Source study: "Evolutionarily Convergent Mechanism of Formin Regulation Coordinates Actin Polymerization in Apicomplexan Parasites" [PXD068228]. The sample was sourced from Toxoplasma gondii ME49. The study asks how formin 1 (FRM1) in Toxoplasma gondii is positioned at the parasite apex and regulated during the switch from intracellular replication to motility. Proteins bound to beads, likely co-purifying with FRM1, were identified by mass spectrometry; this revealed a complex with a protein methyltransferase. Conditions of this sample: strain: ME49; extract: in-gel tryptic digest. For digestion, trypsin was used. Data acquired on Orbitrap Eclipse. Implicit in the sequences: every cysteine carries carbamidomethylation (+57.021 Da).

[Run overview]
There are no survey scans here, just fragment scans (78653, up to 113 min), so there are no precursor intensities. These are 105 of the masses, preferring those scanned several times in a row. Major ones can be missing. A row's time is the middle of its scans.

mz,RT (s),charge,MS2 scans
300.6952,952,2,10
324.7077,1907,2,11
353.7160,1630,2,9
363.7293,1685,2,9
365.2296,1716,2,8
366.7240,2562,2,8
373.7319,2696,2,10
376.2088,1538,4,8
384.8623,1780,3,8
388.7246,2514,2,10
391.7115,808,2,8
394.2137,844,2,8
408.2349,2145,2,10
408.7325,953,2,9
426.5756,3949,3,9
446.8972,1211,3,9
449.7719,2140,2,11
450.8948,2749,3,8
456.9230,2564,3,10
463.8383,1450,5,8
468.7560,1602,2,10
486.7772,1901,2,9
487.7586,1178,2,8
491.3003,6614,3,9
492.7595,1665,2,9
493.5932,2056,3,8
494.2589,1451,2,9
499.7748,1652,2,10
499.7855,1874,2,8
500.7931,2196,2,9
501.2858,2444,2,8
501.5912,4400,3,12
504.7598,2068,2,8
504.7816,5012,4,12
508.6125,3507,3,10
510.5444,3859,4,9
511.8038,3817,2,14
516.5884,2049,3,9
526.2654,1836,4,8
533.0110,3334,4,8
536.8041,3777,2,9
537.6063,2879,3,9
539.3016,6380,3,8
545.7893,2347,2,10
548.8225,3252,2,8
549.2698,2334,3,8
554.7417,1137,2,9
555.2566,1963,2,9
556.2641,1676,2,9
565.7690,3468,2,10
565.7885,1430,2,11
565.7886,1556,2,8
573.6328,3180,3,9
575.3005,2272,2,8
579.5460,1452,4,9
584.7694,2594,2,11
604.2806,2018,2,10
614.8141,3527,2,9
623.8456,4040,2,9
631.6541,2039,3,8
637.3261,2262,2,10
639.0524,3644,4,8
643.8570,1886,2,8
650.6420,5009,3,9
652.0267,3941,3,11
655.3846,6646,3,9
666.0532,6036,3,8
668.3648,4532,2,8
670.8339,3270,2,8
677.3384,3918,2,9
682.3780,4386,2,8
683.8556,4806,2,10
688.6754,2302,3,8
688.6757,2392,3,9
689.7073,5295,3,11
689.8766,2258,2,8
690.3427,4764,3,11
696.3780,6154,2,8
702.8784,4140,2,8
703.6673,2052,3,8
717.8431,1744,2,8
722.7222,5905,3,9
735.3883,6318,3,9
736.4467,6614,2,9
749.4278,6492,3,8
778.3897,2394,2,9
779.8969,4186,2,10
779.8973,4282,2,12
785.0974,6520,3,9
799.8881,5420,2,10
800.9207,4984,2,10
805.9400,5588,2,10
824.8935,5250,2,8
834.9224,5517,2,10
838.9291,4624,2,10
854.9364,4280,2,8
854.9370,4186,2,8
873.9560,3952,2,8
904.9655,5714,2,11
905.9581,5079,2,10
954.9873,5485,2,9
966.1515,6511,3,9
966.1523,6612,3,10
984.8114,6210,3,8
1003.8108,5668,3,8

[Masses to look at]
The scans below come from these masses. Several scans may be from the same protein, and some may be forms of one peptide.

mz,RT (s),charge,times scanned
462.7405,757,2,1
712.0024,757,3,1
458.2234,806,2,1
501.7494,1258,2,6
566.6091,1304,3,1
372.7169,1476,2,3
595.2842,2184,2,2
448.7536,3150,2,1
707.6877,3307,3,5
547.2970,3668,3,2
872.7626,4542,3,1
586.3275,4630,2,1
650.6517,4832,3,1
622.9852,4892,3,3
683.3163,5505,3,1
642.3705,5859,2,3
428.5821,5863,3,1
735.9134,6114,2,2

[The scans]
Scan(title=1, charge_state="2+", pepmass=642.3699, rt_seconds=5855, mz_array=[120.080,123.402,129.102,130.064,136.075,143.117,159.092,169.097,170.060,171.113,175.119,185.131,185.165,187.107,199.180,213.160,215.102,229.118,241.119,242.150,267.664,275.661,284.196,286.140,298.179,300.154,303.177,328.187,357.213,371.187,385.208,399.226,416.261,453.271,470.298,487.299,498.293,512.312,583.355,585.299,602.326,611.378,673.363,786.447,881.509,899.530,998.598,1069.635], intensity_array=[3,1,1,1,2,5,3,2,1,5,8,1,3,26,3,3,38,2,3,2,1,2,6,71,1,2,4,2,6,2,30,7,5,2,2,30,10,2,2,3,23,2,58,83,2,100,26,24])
Call: DVAVLLADALQR
Chance of being right: 99%
Assigned peaks:
m/z 899.530: y8
m/z 786.447: y7
m/z 286.140: b3
m/z 673.363: y6
m/z 215.102: b2
m/z 385.208: b4
m/z 487.299: y4
m/z 187.107: a2
m/z 998.598: y9
m/z 1069.635: y10
m/z 602.326: y5
m/z 498.293: b5
m/z 175.119: y1
m/z 357.213: a4
m/z 284.196: AVL internal
m/z 416.261: y3
m/z 171.113: VA internal
m/z 143.117: VA-CO internal
m/z 303.177: y2
m/z 185.165: VL-CO internal
m/z 585.299: y5-NH3
m/z 213.160: VL internal
m/z 611.378: b6
m/z 470.298: a5
m/z 242.150: LQ internal
m/z 300.154: LAD internal

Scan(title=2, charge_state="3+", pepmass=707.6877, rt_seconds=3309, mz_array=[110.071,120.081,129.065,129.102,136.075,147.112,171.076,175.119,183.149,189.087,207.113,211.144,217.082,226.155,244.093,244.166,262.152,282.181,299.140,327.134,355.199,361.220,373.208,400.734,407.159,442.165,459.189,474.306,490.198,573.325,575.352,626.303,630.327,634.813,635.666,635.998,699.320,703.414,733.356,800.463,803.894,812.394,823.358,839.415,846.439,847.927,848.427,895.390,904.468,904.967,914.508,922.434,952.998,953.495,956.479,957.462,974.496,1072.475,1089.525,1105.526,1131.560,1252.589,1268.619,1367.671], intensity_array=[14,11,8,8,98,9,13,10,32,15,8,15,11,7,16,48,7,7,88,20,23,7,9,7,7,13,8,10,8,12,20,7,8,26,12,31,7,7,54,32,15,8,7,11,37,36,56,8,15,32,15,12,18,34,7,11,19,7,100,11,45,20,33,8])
Call: TDPLAQQVHGCNPQTLVSR
Chance of being right: 99%
Assigned peaks:
m/z 848.427: y15^2+ iso1
m/z 1131.560: y10
m/z 847.927: y15^2+
m/z 953.495: y17^2+ iso1
m/z 1268.619: y11
m/z 800.463: y7
m/z 904.967: y16^2+ iso1
m/z 634.813: y11^2+
m/z 575.352: y5
m/z 952.998: y17^2+
m/z 803.894: y14-NH3^2+
m/z 914.508: y8
m/z 904.468: y16^2+
m/z 189.087: a2
m/z 110.071: immonium H
m/z 635.666: y17^3+
m/z 217.082: b2
m/z 839.415: y15-NH3^2+
m/z 474.306: y4
m/z 175.119: y1
m/z 703.414: y6
m/z 361.220: y3
m/z 282.181: PLA internal
m/z 400.734: y7^2+
m/z 262.152: y2

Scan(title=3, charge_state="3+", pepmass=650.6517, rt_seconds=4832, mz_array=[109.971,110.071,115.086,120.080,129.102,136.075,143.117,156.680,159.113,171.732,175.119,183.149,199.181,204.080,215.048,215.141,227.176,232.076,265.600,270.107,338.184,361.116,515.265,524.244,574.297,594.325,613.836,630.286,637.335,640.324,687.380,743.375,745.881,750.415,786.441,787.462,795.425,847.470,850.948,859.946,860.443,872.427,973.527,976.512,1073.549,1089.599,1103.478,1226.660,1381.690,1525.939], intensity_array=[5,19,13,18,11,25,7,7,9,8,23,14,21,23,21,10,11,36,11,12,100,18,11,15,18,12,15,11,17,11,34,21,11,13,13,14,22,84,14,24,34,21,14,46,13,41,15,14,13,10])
Call: ACEVYTHLEPLLADYR
Chance of being right: 99%
Assigned peaks:
m/z 338.184: y2
m/z 847.470: y7
m/z 976.512: y8
m/z 1089.599: y9
m/z 232.076: b2
m/z 860.443: y14^2+ iso1
m/z 136.075: immonium Y
m/z 859.946: y14^2+
m/z 175.119: y1
m/z 204.080: a2
m/z 795.425: y13^2+
m/z 199.181: LL-CO internal
m/z 110.071: immonium H
m/z 361.116: b3
m/z 637.335: y5
m/z 1103.478: b9
m/z 613.836: y10^2+
m/z 524.244: y4
m/z 850.948: y14-H2O^2+
m/z 1226.660: y10
m/z 750.415: y6
m/z 227.176: LL internal
m/z 745.881: y12^2+
m/z 515.265: YTHL internal

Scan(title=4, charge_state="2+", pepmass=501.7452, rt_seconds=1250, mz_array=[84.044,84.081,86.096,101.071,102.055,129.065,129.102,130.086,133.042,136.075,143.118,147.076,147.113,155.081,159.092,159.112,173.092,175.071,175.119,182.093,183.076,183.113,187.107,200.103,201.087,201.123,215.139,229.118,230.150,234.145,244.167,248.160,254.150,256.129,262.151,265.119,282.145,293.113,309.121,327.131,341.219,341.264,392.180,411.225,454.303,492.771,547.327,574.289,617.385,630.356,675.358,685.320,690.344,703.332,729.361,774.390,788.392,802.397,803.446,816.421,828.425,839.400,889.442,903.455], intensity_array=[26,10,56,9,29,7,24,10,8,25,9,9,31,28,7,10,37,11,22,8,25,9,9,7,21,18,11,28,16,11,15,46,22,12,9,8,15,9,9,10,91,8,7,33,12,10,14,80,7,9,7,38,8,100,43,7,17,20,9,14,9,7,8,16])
Call: EAVEYYTK
Chance of being right: 99%
Assigned peaks:
m/z 703.332: y5
m/z 574.289: y4
m/z 248.160: y2
m/z 685.320: y5-H2O
m/z 173.092: a2
m/z 411.225: y3
m/z 147.113: y1
m/z 102.055: a1
m/z 229.118: VE internal
m/z 84.044: immonium E-H2O
m/z 183.076: b2-H2O
m/z 136.075: immonium Y
m/z 129.102: y1-H2O
m/z 201.087: b2
m/z 802.397: y6
m/z 201.123: VE-CO internal
m/z 230.150: y2-H2O
m/z 282.145: b3-H2O
m/z 130.086: y1-NH3
m/z 84.081: immonium K-NH3
m/z 293.113: EY internal
m/z 265.119: YT internal
m/z 392.180: VEY internal
Looks chimeric with: SSVCDIPPK (2+), giving b2 175.071, y2 244.167, y3 341.219, y4 454.303, y6 729.361, y7 828.425

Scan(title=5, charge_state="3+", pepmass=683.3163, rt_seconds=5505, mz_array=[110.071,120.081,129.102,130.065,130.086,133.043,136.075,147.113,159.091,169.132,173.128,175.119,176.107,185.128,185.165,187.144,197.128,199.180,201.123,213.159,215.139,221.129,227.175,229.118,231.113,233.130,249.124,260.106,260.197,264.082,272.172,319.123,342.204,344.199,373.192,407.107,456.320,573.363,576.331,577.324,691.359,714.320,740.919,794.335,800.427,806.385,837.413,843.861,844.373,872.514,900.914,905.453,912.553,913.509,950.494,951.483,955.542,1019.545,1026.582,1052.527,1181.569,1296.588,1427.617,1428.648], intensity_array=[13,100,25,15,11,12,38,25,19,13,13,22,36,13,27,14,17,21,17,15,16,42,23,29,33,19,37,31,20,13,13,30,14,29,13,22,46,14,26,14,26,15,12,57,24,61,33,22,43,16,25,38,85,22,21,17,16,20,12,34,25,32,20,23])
Call: FTIVCMDEFVDDCLRK
Chance of being right: 99%
Assigned peaks:
m/z 120.081: immonium F
m/z 806.385: y6
m/z 794.335: y12^2+
m/z 221.129: a2
m/z 905.453: y7
m/z 249.124: b2
m/z 1052.527: y8
m/z 231.113: b2-H2O
m/z 1296.588: y10
m/z 344.199: b3-H2O
m/z 691.359: y5
m/z 576.331: y4
m/z 129.102: y1-H2O
m/z 1181.569: y9
m/z 147.113: y1
m/z 843.861: y13^2+
m/z 407.107: CMD internal
m/z 1427.617: y11
m/z 714.320: y11^2+
m/z 373.192: IVC internal
m/z 133.043: immonium C(cam)
m/z 130.086: y1-NH3

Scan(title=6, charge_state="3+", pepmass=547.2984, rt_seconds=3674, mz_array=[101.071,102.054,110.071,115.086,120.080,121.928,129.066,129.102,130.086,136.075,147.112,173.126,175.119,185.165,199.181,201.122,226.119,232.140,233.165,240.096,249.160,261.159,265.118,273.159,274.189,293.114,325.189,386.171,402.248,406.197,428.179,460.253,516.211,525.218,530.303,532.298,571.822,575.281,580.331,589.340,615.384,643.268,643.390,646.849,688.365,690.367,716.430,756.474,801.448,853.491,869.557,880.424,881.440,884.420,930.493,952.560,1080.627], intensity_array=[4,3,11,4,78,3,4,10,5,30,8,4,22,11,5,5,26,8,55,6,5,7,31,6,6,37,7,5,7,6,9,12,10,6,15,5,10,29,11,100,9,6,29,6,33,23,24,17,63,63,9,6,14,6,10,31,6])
Call: QQEQEQLLLQQVR
Chance of being right: 90%
Assigned peaks:
m/z 643.390: y5
m/z 175.119: y1
m/z 756.474: y6
m/z 530.303: y4
m/z 869.557: y7
m/z 402.248: y3
m/z 643.268: b5
m/z 274.189: y2
m/z 884.420: b7
m/z 240.096: b2-NH3
m/z 386.171: b3
m/z 101.071: a1
m/z 102.054: immonium E

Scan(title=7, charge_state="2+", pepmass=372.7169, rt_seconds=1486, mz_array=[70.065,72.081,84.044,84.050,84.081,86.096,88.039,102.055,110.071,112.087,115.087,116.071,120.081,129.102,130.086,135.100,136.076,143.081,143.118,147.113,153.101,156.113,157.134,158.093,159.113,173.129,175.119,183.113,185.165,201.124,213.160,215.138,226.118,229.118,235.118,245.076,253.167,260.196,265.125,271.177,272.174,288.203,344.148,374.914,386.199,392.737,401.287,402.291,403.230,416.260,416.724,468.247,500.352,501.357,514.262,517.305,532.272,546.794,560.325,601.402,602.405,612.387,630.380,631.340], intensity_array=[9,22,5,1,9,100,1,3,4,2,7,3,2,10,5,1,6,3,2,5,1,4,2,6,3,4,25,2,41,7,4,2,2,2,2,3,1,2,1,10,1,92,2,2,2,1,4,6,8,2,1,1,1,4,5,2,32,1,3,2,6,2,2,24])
Call: LVAGDAAK
Chance of being right: 40%
Assigned peaks:
m/z 86.096: immonium L/I
m/z 185.165: a2
m/z 532.272: y6
m/z 631.340: y7
m/z 72.081: immonium V
m/z 129.102: y1-H2O
m/z 271.177: y3-H2O
m/z 84.081: immonium K-NH3
m/z 115.087: AA-CO internal
m/z 201.124: y2-NH3
m/z 130.086: y1-NH3
m/z 147.113: y1
m/z 514.262: y6-H2O
m/z 213.160: b2
m/z 143.081: AA internal
m/z 386.199: y4-H2O
m/z 88.039: immonium D

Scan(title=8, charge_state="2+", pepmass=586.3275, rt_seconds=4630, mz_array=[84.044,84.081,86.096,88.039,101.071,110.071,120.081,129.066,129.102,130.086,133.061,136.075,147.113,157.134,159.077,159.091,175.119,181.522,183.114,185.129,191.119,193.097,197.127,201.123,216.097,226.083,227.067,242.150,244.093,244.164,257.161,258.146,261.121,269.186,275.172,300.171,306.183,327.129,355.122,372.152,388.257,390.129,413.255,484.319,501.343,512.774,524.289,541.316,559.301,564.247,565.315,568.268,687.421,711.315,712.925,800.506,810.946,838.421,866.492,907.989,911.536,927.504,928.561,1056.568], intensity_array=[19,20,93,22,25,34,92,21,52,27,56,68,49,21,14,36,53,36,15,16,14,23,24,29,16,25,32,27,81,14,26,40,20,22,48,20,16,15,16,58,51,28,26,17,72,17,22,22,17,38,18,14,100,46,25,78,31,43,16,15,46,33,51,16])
Call: DQQLWLLQK
Chance of being right: 99%
Assigned peaks:
m/z 687.421: y5
m/z 86.096: immonium L/I
m/z 244.093: b2
m/z 800.506: y6
m/z 501.343: y4
m/z 372.152: b3
m/z 129.102: y1-H2O
m/z 928.561: y7
m/z 388.257: y3
m/z 147.113: y1
m/z 275.172: y2
m/z 911.536: y7-NH3
m/z 258.146: y2-NH3
m/z 159.091: immonium W
m/z 227.067: b2-NH3
m/z 130.086: y1-NH3
m/z 242.150: QL internal
m/z 413.255: LWL internal
m/z 257.161: y2-H2O
m/z 101.071: immonium Q
m/z 226.083: b2-H2O
m/z 88.039: a1
m/z 541.316: QLWL internal
m/z 84.081: immonium K-NH3
m/z 300.171: LW internal
m/z 84.044: immonium Q-NH3
m/z 484.319: y4-NH3
m/z 216.097: a2
m/z 355.122: b3-NH3

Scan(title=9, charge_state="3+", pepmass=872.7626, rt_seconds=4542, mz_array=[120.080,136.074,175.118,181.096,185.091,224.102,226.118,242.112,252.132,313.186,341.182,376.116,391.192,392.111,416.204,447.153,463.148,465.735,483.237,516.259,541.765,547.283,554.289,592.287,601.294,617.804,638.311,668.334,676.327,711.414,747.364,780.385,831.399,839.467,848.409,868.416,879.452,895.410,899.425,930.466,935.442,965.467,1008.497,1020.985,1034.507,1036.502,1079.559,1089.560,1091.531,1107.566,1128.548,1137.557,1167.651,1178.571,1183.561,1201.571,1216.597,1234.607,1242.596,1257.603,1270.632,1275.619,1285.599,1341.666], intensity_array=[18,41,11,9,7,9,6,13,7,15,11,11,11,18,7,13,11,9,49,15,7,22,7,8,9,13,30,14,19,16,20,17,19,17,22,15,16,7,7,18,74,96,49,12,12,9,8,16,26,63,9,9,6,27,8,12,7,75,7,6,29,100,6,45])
Call: LTALEHDVEVYAPSGVSTAEGVSER
Chance of being right: 99%
Assigned peaks:
m/z 1275.619: y13
m/z 935.442: y9
m/z 1107.566: b10
m/z 1008.497: b9
m/z 1341.666: b12
m/z 136.074: immonium Y
m/z 638.311: y13^2+
m/z 1270.632: b11
m/z 1178.571: y12
m/z 1091.531: y11
m/z 848.409: y8
m/z 547.283: y5
m/z 747.364: y7
m/z 676.327: y6
m/z 780.385: b7
m/z 879.452: b8
m/z 1089.560: b10-H2O
m/z 242.112: PSG internal
m/z 1201.571: y23^2+
m/z 1034.507: y10
m/z 341.182: PSGV internal
m/z 391.192: y3
m/z 175.118: y1
m/z 224.102: PSG-H2O internal
m/z 554.289: b10^2+
m/z 185.091: PS internal
m/z 1257.603: y13-H2O

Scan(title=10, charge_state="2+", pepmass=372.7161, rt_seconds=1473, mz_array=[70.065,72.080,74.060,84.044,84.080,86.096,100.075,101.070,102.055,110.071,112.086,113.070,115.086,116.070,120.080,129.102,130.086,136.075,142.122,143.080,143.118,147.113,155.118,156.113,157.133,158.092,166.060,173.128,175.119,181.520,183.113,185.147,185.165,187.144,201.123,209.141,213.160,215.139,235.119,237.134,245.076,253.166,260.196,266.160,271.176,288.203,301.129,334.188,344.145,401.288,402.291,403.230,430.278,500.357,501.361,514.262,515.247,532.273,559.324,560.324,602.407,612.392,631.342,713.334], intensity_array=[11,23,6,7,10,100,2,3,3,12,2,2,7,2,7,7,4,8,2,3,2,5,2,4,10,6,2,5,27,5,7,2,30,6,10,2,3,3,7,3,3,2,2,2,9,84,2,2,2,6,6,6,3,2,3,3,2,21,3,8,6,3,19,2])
Call: LVAGDAAK
Chance of being right: 45%
Assigned peaks:
m/z 86.096: immonium L/I
m/z 185.165: a2
m/z 72.080: immonium V
m/z 532.273: y6
m/z 631.342: y7
m/z 201.123: y2-NH3
m/z 84.080: immonium K-NH3
m/z 271.176: y3-H2O
m/z 129.102: y1-H2O
m/z 147.113: y1
m/z 130.086: y1-NH3
m/z 213.160: b2
m/z 514.262: y6-H2O
m/z 515.247: y6-NH3

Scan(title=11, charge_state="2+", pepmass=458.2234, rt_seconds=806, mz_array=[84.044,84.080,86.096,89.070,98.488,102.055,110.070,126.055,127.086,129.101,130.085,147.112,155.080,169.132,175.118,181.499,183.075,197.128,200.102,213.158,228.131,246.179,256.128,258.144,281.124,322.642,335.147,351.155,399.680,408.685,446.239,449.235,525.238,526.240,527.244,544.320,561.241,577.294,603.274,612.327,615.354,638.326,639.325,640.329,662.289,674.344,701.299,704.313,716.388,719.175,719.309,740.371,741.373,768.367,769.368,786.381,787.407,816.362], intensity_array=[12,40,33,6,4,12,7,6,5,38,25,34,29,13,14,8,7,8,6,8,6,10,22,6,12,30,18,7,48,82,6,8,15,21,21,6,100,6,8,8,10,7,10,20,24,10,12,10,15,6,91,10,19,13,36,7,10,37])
Call: VPGTPECR
Chance of being right: 99%
Assigned peaks:
m/z 561.241: y4
m/z 719.309: y6
m/z 408.685: y7^2+
m/z 399.680: y7-H2O^2+
m/z 816.362: y7
m/z 322.642: y5-H2O^2+
m/z 155.080: PG internal
m/z 662.289: y5
m/z 256.128: PGT internal
m/z 335.147: y2
m/z 175.118: y1
m/z 169.132: a2
m/z 84.044: immonium E-H2O
m/z 701.299: y6-H2O
m/z 102.055: immonium E
m/z 281.124: y4^2+
m/z 197.128: b2
m/z 351.155: y6-H2O^2+
m/z 127.086: PG-CO internal

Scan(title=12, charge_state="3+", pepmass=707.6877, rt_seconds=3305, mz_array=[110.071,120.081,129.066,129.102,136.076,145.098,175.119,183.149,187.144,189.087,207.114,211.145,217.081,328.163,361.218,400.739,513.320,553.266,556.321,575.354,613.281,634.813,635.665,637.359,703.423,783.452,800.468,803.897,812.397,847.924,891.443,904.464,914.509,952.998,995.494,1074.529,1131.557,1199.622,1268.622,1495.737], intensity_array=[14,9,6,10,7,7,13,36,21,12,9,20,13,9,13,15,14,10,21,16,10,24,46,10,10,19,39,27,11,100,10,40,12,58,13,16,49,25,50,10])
Same precursor as scan 2 and at about the same time. The peaks in common include that scan's y8, y10, y11, y11^2+, y15^2+, y16^2+, y17^2+ and y17^3+.
Call: TDPLAQQVHGCNPQTLVSR
Chance of being right: 99%
Assigned peaks:
m/z 847.924: y15^2+
m/z 952.998: y17^2+
m/z 1268.622: y11
m/z 1131.557: y10
m/z 635.665: y17^3+
m/z 904.464: y16^2+
m/z 800.468: y7
m/z 183.149: PL-CO internal
m/z 803.897: y14-NH3^2+
m/z 634.813: y11^2+
m/z 211.145: PL internal
m/z 575.354: y5
m/z 1074.529: y9
m/z 400.739: y7^2+
m/z 110.071: immonium H
m/z 217.081: b2
m/z 175.119: y1
m/z 361.218: y3
m/z 914.509: y8
m/z 189.087: a2
m/z 812.397: y14^2+
m/z 1495.737: y13
m/z 703.423: y6
m/z 328.163: AQQ internal

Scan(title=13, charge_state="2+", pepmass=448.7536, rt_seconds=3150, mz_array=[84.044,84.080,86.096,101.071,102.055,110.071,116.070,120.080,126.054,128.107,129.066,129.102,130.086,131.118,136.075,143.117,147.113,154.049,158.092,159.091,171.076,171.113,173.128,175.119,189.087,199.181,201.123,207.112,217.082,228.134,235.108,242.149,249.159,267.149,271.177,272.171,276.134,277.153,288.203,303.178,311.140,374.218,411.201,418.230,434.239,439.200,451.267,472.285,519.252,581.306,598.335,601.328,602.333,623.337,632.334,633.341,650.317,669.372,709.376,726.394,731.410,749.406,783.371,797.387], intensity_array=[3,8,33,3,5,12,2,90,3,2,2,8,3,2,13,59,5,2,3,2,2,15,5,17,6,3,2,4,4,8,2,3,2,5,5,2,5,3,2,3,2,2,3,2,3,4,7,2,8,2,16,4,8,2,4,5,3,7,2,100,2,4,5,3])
Call: AVGAFYLR
Chance of being right: 99%
Assigned peaks:
m/z 726.394: y6
m/z 120.080: immonium F
m/z 143.117: a2
m/z 86.096: immonium L/I
m/z 175.119: y1
m/z 598.335: y4
m/z 171.113: b2
m/z 136.075: immonium Y
m/z 228.134: b3
m/z 451.267: y3
m/z 669.372: y5
m/z 276.134: GAF internal
m/z 271.177: y2-NH3
m/z 439.200: GAFY internal
m/z 434.239: y3-NH3
m/z 101.071: GA-CO internal
m/z 158.092: y1-NH3
m/z 277.153: YL internal
m/z 288.203: y2
m/z 249.159: YL-CO internal
m/z 129.066: GA internal
m/z 581.306: y4-NH3
m/z 311.140: FY internal

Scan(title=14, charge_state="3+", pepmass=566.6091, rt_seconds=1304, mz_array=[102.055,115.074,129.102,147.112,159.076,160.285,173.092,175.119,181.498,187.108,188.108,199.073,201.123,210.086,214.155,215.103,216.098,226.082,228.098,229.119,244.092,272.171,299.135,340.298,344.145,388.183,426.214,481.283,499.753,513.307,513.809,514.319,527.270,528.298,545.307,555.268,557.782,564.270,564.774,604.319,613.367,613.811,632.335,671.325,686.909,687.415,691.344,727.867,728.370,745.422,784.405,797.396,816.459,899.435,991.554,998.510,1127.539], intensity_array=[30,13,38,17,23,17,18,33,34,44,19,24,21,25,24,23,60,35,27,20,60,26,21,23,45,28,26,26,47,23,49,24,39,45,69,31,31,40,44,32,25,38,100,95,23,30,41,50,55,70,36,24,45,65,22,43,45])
Call: NEIDVEVDEKTHNR
Chance of being right: 99%
Assigned peaks:
m/z 671.325: y11^2+
m/z 899.435: y7
m/z 244.092: b2
m/z 216.098: a2
m/z 728.370: y12^2+ iso1
m/z 727.867: y12^2+
m/z 499.753: y8^2+
m/z 1127.539: y9
m/z 344.145: DVE internal
m/z 564.774: y9^2+ iso1
m/z 998.510: y8
m/z 564.270: y9^2+
m/z 527.270: y4
m/z 613.811: y10^2+
m/z 784.405: y6
m/z 226.082: b2-H2O
m/z 175.119: y1
m/z 555.268: y9-H2O^2+
m/z 102.055: immonium E
m/z 426.214: y3
Looks chimeric with: ASSAALSPSVSR (2+), giving b2 159.076, b5 388.183, y5 545.307, y6 632.335, y7 745.422, y8 816.459

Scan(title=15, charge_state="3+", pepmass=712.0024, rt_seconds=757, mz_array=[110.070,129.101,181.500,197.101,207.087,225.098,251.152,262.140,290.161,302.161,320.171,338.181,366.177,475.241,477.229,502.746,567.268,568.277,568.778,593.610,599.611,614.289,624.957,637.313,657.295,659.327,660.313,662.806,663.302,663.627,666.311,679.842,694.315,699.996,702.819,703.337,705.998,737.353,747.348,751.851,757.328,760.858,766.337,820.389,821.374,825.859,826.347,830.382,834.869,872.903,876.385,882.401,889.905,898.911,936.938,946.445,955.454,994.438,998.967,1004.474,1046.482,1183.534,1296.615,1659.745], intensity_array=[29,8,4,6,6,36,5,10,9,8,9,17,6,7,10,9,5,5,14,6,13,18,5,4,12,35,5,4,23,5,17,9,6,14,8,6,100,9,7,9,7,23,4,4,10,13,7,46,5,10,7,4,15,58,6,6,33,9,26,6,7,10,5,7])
Call: HSIHGETASTIRDDHSQDK
Chance of being right: 99%
Assigned peaks:
m/z 705.998: precursor-H2O^3+
m/z 898.911: y16^2+
m/z 830.382: y15^2+
m/z 225.098: b2
m/z 955.454: y17^2+
m/z 110.070: immonium H
m/z 998.967: y18^2+
m/z 760.858: b14^2+
m/z 614.289: y5
m/z 666.311: y18^3+
m/z 338.181: b3
m/z 889.905: y16-H2O^2+
m/z 599.611: y16^3+
m/z 477.229: y4
m/z 821.374: y15-H2O^2+
m/z 262.140: y2
m/z 872.903: b16^2+
m/z 994.438: b18^2+
m/z 737.353: y13^2+
m/z 751.851: b14-H2O^2+
m/z 320.171: b3-H2O
m/z 129.101: y1-H2O
m/z 1659.745: y15
m/z 475.241: b4
m/z 703.337: b13^2+
m/z 946.445: y17-H2O^2+
m/z 197.101: a2
m/z 207.087: b2-H2O
m/z 936.938: b17^2+
m/z 251.152: IH internal
m/z 637.313: b12-NH3^2+
m/z 820.389: b15-H2O^2+

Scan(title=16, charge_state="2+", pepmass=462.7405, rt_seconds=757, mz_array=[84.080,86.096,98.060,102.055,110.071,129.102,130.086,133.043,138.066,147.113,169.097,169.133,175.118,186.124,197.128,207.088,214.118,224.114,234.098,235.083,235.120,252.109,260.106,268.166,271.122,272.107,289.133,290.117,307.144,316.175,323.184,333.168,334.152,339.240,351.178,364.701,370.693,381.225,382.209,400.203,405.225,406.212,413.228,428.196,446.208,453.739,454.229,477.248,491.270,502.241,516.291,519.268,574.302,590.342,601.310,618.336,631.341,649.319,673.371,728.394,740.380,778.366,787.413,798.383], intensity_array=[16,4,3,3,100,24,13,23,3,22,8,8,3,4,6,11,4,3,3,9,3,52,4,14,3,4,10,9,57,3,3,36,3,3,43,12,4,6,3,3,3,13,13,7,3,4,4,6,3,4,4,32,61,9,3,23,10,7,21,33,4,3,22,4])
Call: HNVPAVCK
Chance of being right: 99%
Assigned peaks:
m/z 110.071: immonium H
m/z 574.302: y5
m/z 307.144: y2
m/z 252.109: b2
m/z 351.178: b3
m/z 333.168: b3-H2O
m/z 519.268: b5
m/z 129.102: y1-H2O
m/z 133.043: immonium C(cam)
m/z 618.336: b6
m/z 787.413: y7
m/z 147.113: y1
m/z 673.371: y6
m/z 84.080: immonium K-NH3
m/z 268.166: VPA internal
m/z 406.212: y3
m/z 130.086: y1-NH3
m/z 289.133: y2-H2O
m/z 235.083: b2-NH3
m/z 590.342: a6
m/z 290.117: y2-NH3
m/z 169.133: VP-CO internal
m/z 169.097: PA internal
m/z 428.196: PAVC internal
m/z 197.128: VP internal
m/z 477.248: y4
m/z 453.739: precursor-H2O^2+
m/z 186.124: NV-CO internal
m/z 502.241: b5-NH3
m/z 454.229: precursor-NH3^2+
m/z 260.106: VC internal
m/z 214.118: NV internal
m/z 334.152: b3-NH3
m/z 778.366: b7
m/z 601.310: b6-NH3
m/z 224.114: a2
m/z 382.209: NVPA internal
m/z 323.184: a3
m/z 491.270: a5
m/z 234.098: b2-H2O

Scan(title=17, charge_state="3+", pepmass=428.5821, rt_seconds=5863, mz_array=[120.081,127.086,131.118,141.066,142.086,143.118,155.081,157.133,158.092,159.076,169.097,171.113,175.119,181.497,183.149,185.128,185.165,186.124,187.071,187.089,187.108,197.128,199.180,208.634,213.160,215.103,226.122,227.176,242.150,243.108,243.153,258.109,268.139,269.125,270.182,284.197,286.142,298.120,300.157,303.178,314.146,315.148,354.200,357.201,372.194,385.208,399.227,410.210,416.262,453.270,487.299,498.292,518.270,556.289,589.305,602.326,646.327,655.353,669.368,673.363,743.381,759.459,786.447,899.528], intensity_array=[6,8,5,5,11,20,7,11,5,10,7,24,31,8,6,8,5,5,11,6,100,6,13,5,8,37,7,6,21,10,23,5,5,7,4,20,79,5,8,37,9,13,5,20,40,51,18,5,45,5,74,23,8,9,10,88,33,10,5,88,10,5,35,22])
Same neutral mass as scan 1, at another charge and at about the same time. Shared peaks include scan 1's y1, y2, y3, y4, y5, y6, y7 and y8.
Call: DVAVLLADALQR
Chance of being right: 99%
Assigned peaks:
m/z 187.108: a2
m/z 673.363: y6
m/z 602.326: y5
m/z 286.142: b3
m/z 487.299: y4
m/z 385.208: b4
m/z 416.262: y3
m/z 215.103: b2
m/z 303.178: y2
m/z 786.447: y7
m/z 175.119: y1
m/z 171.113: VA internal
m/z 498.292: b5
m/z 899.528: y8
m/z 242.150: LQ internal
m/z 143.118: VA-CO internal
m/z 284.197: AVL internal
m/z 199.180: LL-CO internal
m/z 187.071: AD internal
m/z 157.133: LA-CO internal
m/z 159.076: AD-CO internal
m/z 655.353: y6-H2O
m/z 213.160: VL internal
m/z 300.157: LAD internal
m/z 185.128: LA internal
m/z 227.176: LL internal
m/z 158.092: y1-NH3
m/z 185.165: VL-CO internal
m/z 208.634: y3^2+
m/z 258.109: ADA internal
m/z 270.182: VAV internal

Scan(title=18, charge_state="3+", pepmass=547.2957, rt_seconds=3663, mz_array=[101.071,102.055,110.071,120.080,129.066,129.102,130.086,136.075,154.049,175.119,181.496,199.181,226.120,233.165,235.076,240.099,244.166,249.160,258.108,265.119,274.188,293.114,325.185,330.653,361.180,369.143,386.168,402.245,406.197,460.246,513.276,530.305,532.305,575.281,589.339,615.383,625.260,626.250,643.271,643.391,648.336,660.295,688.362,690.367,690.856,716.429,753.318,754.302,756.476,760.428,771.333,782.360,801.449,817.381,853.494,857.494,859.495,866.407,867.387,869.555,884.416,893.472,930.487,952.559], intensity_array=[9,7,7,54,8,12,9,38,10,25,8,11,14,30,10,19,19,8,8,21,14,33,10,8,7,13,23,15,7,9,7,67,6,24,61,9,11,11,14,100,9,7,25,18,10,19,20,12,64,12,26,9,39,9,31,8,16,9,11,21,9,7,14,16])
Same precursor as scan 6 and at about the same time. Recurring here: scan 6's b7, y1, y2, y3, y4, y5, y6 and y7.
Call: QQEQEQLLLQQVR
Chance of being right: 99%
Assigned peaks:
m/z 643.391: y5
m/z 530.305: y4
m/z 756.476: y6
m/z 771.333: b6
m/z 175.119: y1
m/z 386.168: b3
m/z 869.555: y7
m/z 753.318: b6-H2O
m/z 240.099: b2-NH3
m/z 402.245: y3
m/z 274.188: y2
m/z 643.271: b5
m/z 369.143: b3-NH3
m/z 754.302: b6-NH3
m/z 626.250: b5-NH3
m/z 867.387: b7-NH3
m/z 625.260: b5-H2O
m/z 866.407: b7-H2O
m/z 101.071: a1
m/z 884.416: b7
m/z 258.108: QE internal
m/z 513.276: y4-NH3
m/z 102.055: immonium E

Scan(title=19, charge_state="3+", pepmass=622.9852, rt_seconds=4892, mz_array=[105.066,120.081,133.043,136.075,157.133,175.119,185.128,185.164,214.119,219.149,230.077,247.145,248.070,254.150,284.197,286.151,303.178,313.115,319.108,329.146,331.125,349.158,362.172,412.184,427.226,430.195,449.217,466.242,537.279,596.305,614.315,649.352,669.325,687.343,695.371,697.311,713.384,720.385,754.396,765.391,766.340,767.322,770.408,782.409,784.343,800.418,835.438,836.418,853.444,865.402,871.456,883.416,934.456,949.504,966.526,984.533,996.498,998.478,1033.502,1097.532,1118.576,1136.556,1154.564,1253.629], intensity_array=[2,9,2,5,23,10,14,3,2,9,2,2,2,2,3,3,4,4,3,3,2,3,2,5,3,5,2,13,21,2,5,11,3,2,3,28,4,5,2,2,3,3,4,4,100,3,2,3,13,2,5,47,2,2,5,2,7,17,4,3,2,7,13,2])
Call: AIVNDTVGTLVSCAYQR
Chance of being right: 99%
Assigned peaks:
m/z 784.343: y6
m/z 883.416: y7
m/z 697.311: y5
m/z 157.133: a2
m/z 537.279: y4
m/z 185.128: b2
m/z 466.242: y3
m/z 853.444: b9-H2O
m/z 1154.564: y10
m/z 175.119: y1
m/z 996.498: y8
m/z 1136.556: y10-H2O
m/z 614.315: b6
m/z 871.456: b9
m/z 136.075: immonium Y
m/z 966.526: b10-H2O
m/z 430.195: VNDT internal
m/z 303.178: y2
m/z 713.384: b7
m/z 313.115: NDT-H2O internal
m/z 770.408: b8
m/z 349.158: y5^2+
m/z 286.151: y2-NH3
m/z 767.322: y6-NH3
m/z 766.340: y6-H2O
m/z 319.108: SCA internal
m/z 284.197: b3
m/z 1097.532: y9
m/z 695.371: b7-H2O
m/z 329.146: VND internal
m/z 669.325: y12-NH3^2+
m/z 596.305: b6-H2O
m/z 449.217: y3-NH3
m/z 248.070: SC internal
m/z 331.125: NDT internal
m/z 1253.629: y11
m/z 230.077: ND internal
m/z 214.119: VN internal
m/z 133.043: immonium C(cam)
m/z 984.533: b10
m/z 865.402: y7-H2O

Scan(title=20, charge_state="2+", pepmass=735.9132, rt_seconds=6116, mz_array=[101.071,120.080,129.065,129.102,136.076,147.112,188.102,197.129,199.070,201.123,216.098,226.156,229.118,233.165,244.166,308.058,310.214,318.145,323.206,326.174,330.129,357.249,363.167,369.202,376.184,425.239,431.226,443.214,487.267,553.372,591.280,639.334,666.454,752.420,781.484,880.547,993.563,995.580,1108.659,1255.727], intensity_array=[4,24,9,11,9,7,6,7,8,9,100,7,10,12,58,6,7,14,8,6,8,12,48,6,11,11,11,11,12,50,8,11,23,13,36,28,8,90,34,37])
Call: TNFLDVDLPVLPK
Chance of being right: 99%
Assigned peaks:
m/z 216.098: b2
m/z 995.580: y9
m/z 244.166: y2
m/z 553.372: y5
m/z 363.167: b3
m/z 1255.727: y11
m/z 781.484: y7
m/z 1108.659: y10
m/z 880.547: y8
m/z 120.080: immonium F
m/z 666.454: y6
m/z 357.249: y3
m/z 129.102: y1-H2O
m/z 425.239: VDLP internal
m/z 443.214: LDVD internal
m/z 376.184: FLD internal
m/z 229.118: LD internal
m/z 201.123: LD-CO internal
m/z 199.070: b2-NH3
m/z 591.280: b5
m/z 330.129: DVD internal
m/z 197.129: PV internal
m/z 310.214: LPV internal
m/z 226.156: y2-H2O
m/z 147.112: y1
m/z 326.174: DLP internal
m/z 188.102: a2

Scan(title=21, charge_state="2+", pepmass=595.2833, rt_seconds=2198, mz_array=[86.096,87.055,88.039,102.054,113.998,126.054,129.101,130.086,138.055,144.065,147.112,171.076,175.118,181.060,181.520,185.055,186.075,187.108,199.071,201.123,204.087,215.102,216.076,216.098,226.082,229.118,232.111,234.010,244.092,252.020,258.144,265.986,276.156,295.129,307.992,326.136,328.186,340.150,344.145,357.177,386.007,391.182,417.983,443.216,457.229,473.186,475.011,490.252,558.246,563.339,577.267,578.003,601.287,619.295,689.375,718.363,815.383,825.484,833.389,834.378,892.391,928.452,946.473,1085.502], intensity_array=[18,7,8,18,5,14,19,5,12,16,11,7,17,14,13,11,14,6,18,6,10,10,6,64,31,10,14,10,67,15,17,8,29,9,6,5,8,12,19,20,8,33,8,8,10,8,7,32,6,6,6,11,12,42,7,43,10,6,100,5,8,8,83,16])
Compared with scan 14, this peptide measures about 508.25 Da lighter. Recurring here: scan 14's b2. Moved by the same mass: scan 14's y6 to 276.156 (y2 here), y7 to 391.182 (y3 here), y8 to 490.252 (y4 here), y9 to 619.295 (y5 here).
Call: NEIDVEVDEK
Chance of being right: 99%
Assigned peaks:
m/z 833.389: y7
m/z 946.473: y8
m/z 244.092: b2
m/z 216.098: a2
m/z 718.363: y6
m/z 619.295: y5
m/z 391.182: y3
m/z 490.252: y4
m/z 226.082: b2-H2O
m/z 276.156: y2
m/z 357.177: b3
m/z 344.145: DVE internal
m/z 129.101: y1-H2O
m/z 86.096: immonium L/I
m/z 102.054: immonium E
m/z 258.144: y2-H2O
m/z 340.150: b3-NH3
m/z 601.287: y5-H2O
m/z 147.112: y1
m/z 815.383: y7-H2O
m/z 457.229: EIDV internal
m/z 215.102: DV internal
m/z 229.118: ID internal
m/z 473.186: EVDE internal
m/z 443.216: DVEV internal
m/z 328.186: IDV internal
m/z 88.039: immonium D
m/z 87.055: a1
m/z 187.108: DV-CO internal
m/z 201.123: ID-CO internal
m/z 326.136: DVE-H2O internal
m/z 130.086: y1-NH3

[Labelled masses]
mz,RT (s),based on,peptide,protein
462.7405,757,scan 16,HNVPAVCK,HXK
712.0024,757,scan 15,HSIHGETASTIRDDHSQDK,HXK
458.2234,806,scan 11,VPGTPECR,HXK
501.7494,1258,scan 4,EAVEYYTK,HXK
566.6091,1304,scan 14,NEIDVEVDEKTHNR,HXK
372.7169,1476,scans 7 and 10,LVAGDAAK (only a guess),"HXK, if the peptide is right"
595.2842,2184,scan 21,NEIDVEVDEK,HXK
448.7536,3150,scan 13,AVGAFYLR,Pre-mRNA-splicing factor 38 (S8GGV4)
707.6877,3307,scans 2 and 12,TDPLAQQVHGCNPQTLVSR,Pre-mRNA-splicing factor 38 (S8GGV4)
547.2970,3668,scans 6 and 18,QQEQEQLLLQQVR,Pre-mRNA-splicing factor 38 (S8GGV4)
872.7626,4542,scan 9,LTALEHDVEVYAPSGVSTAEGVSER,Pre-mRNA-splicing factor 38 (S8GGV4)
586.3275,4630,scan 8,DQQLWLLQK,Pre-mRNA-splicing factor 38 (S8GGV4)
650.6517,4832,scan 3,ACEVYTHLEPLLADYR,Pre-mRNA-splicing factor 38 (S8GGV4)
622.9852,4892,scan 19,AIVNDTVGTLVSCAYQR,HXK
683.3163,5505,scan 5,FTIVCMDEFVDDCLRK,Pre-mRNA-splicing factor 38 (S8GGV4)
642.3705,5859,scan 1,DVAVLLADALQR,HXK
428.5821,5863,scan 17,DVAVLLADALQR,HXK
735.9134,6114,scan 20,TNFLDVDLPVLPK,Pre-mRNA-splicing factor 38 (S8GGV4)

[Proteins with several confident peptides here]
- Scans 1, 4, 11, 14, 15, 16, 17, 19 and 21: 8 peptides of Hexokinase (HXK, Q969A8). These scans cover residues 203-247, 289-302, 340-358 and 431-438 of its 468 residues. Scans 7 and 10 may belong here too.
- Scans 2, 3, 5, 6, 8, 9, 12, 13, 18 and 20: 8 peptides of Pre-mRNA-splicing factor 38 (TGME49_266030, S8GGV4). These scans cover residues 5-23, 101-108, 113-128, 139-167, 182-215 and 238-250 of its 524 residues.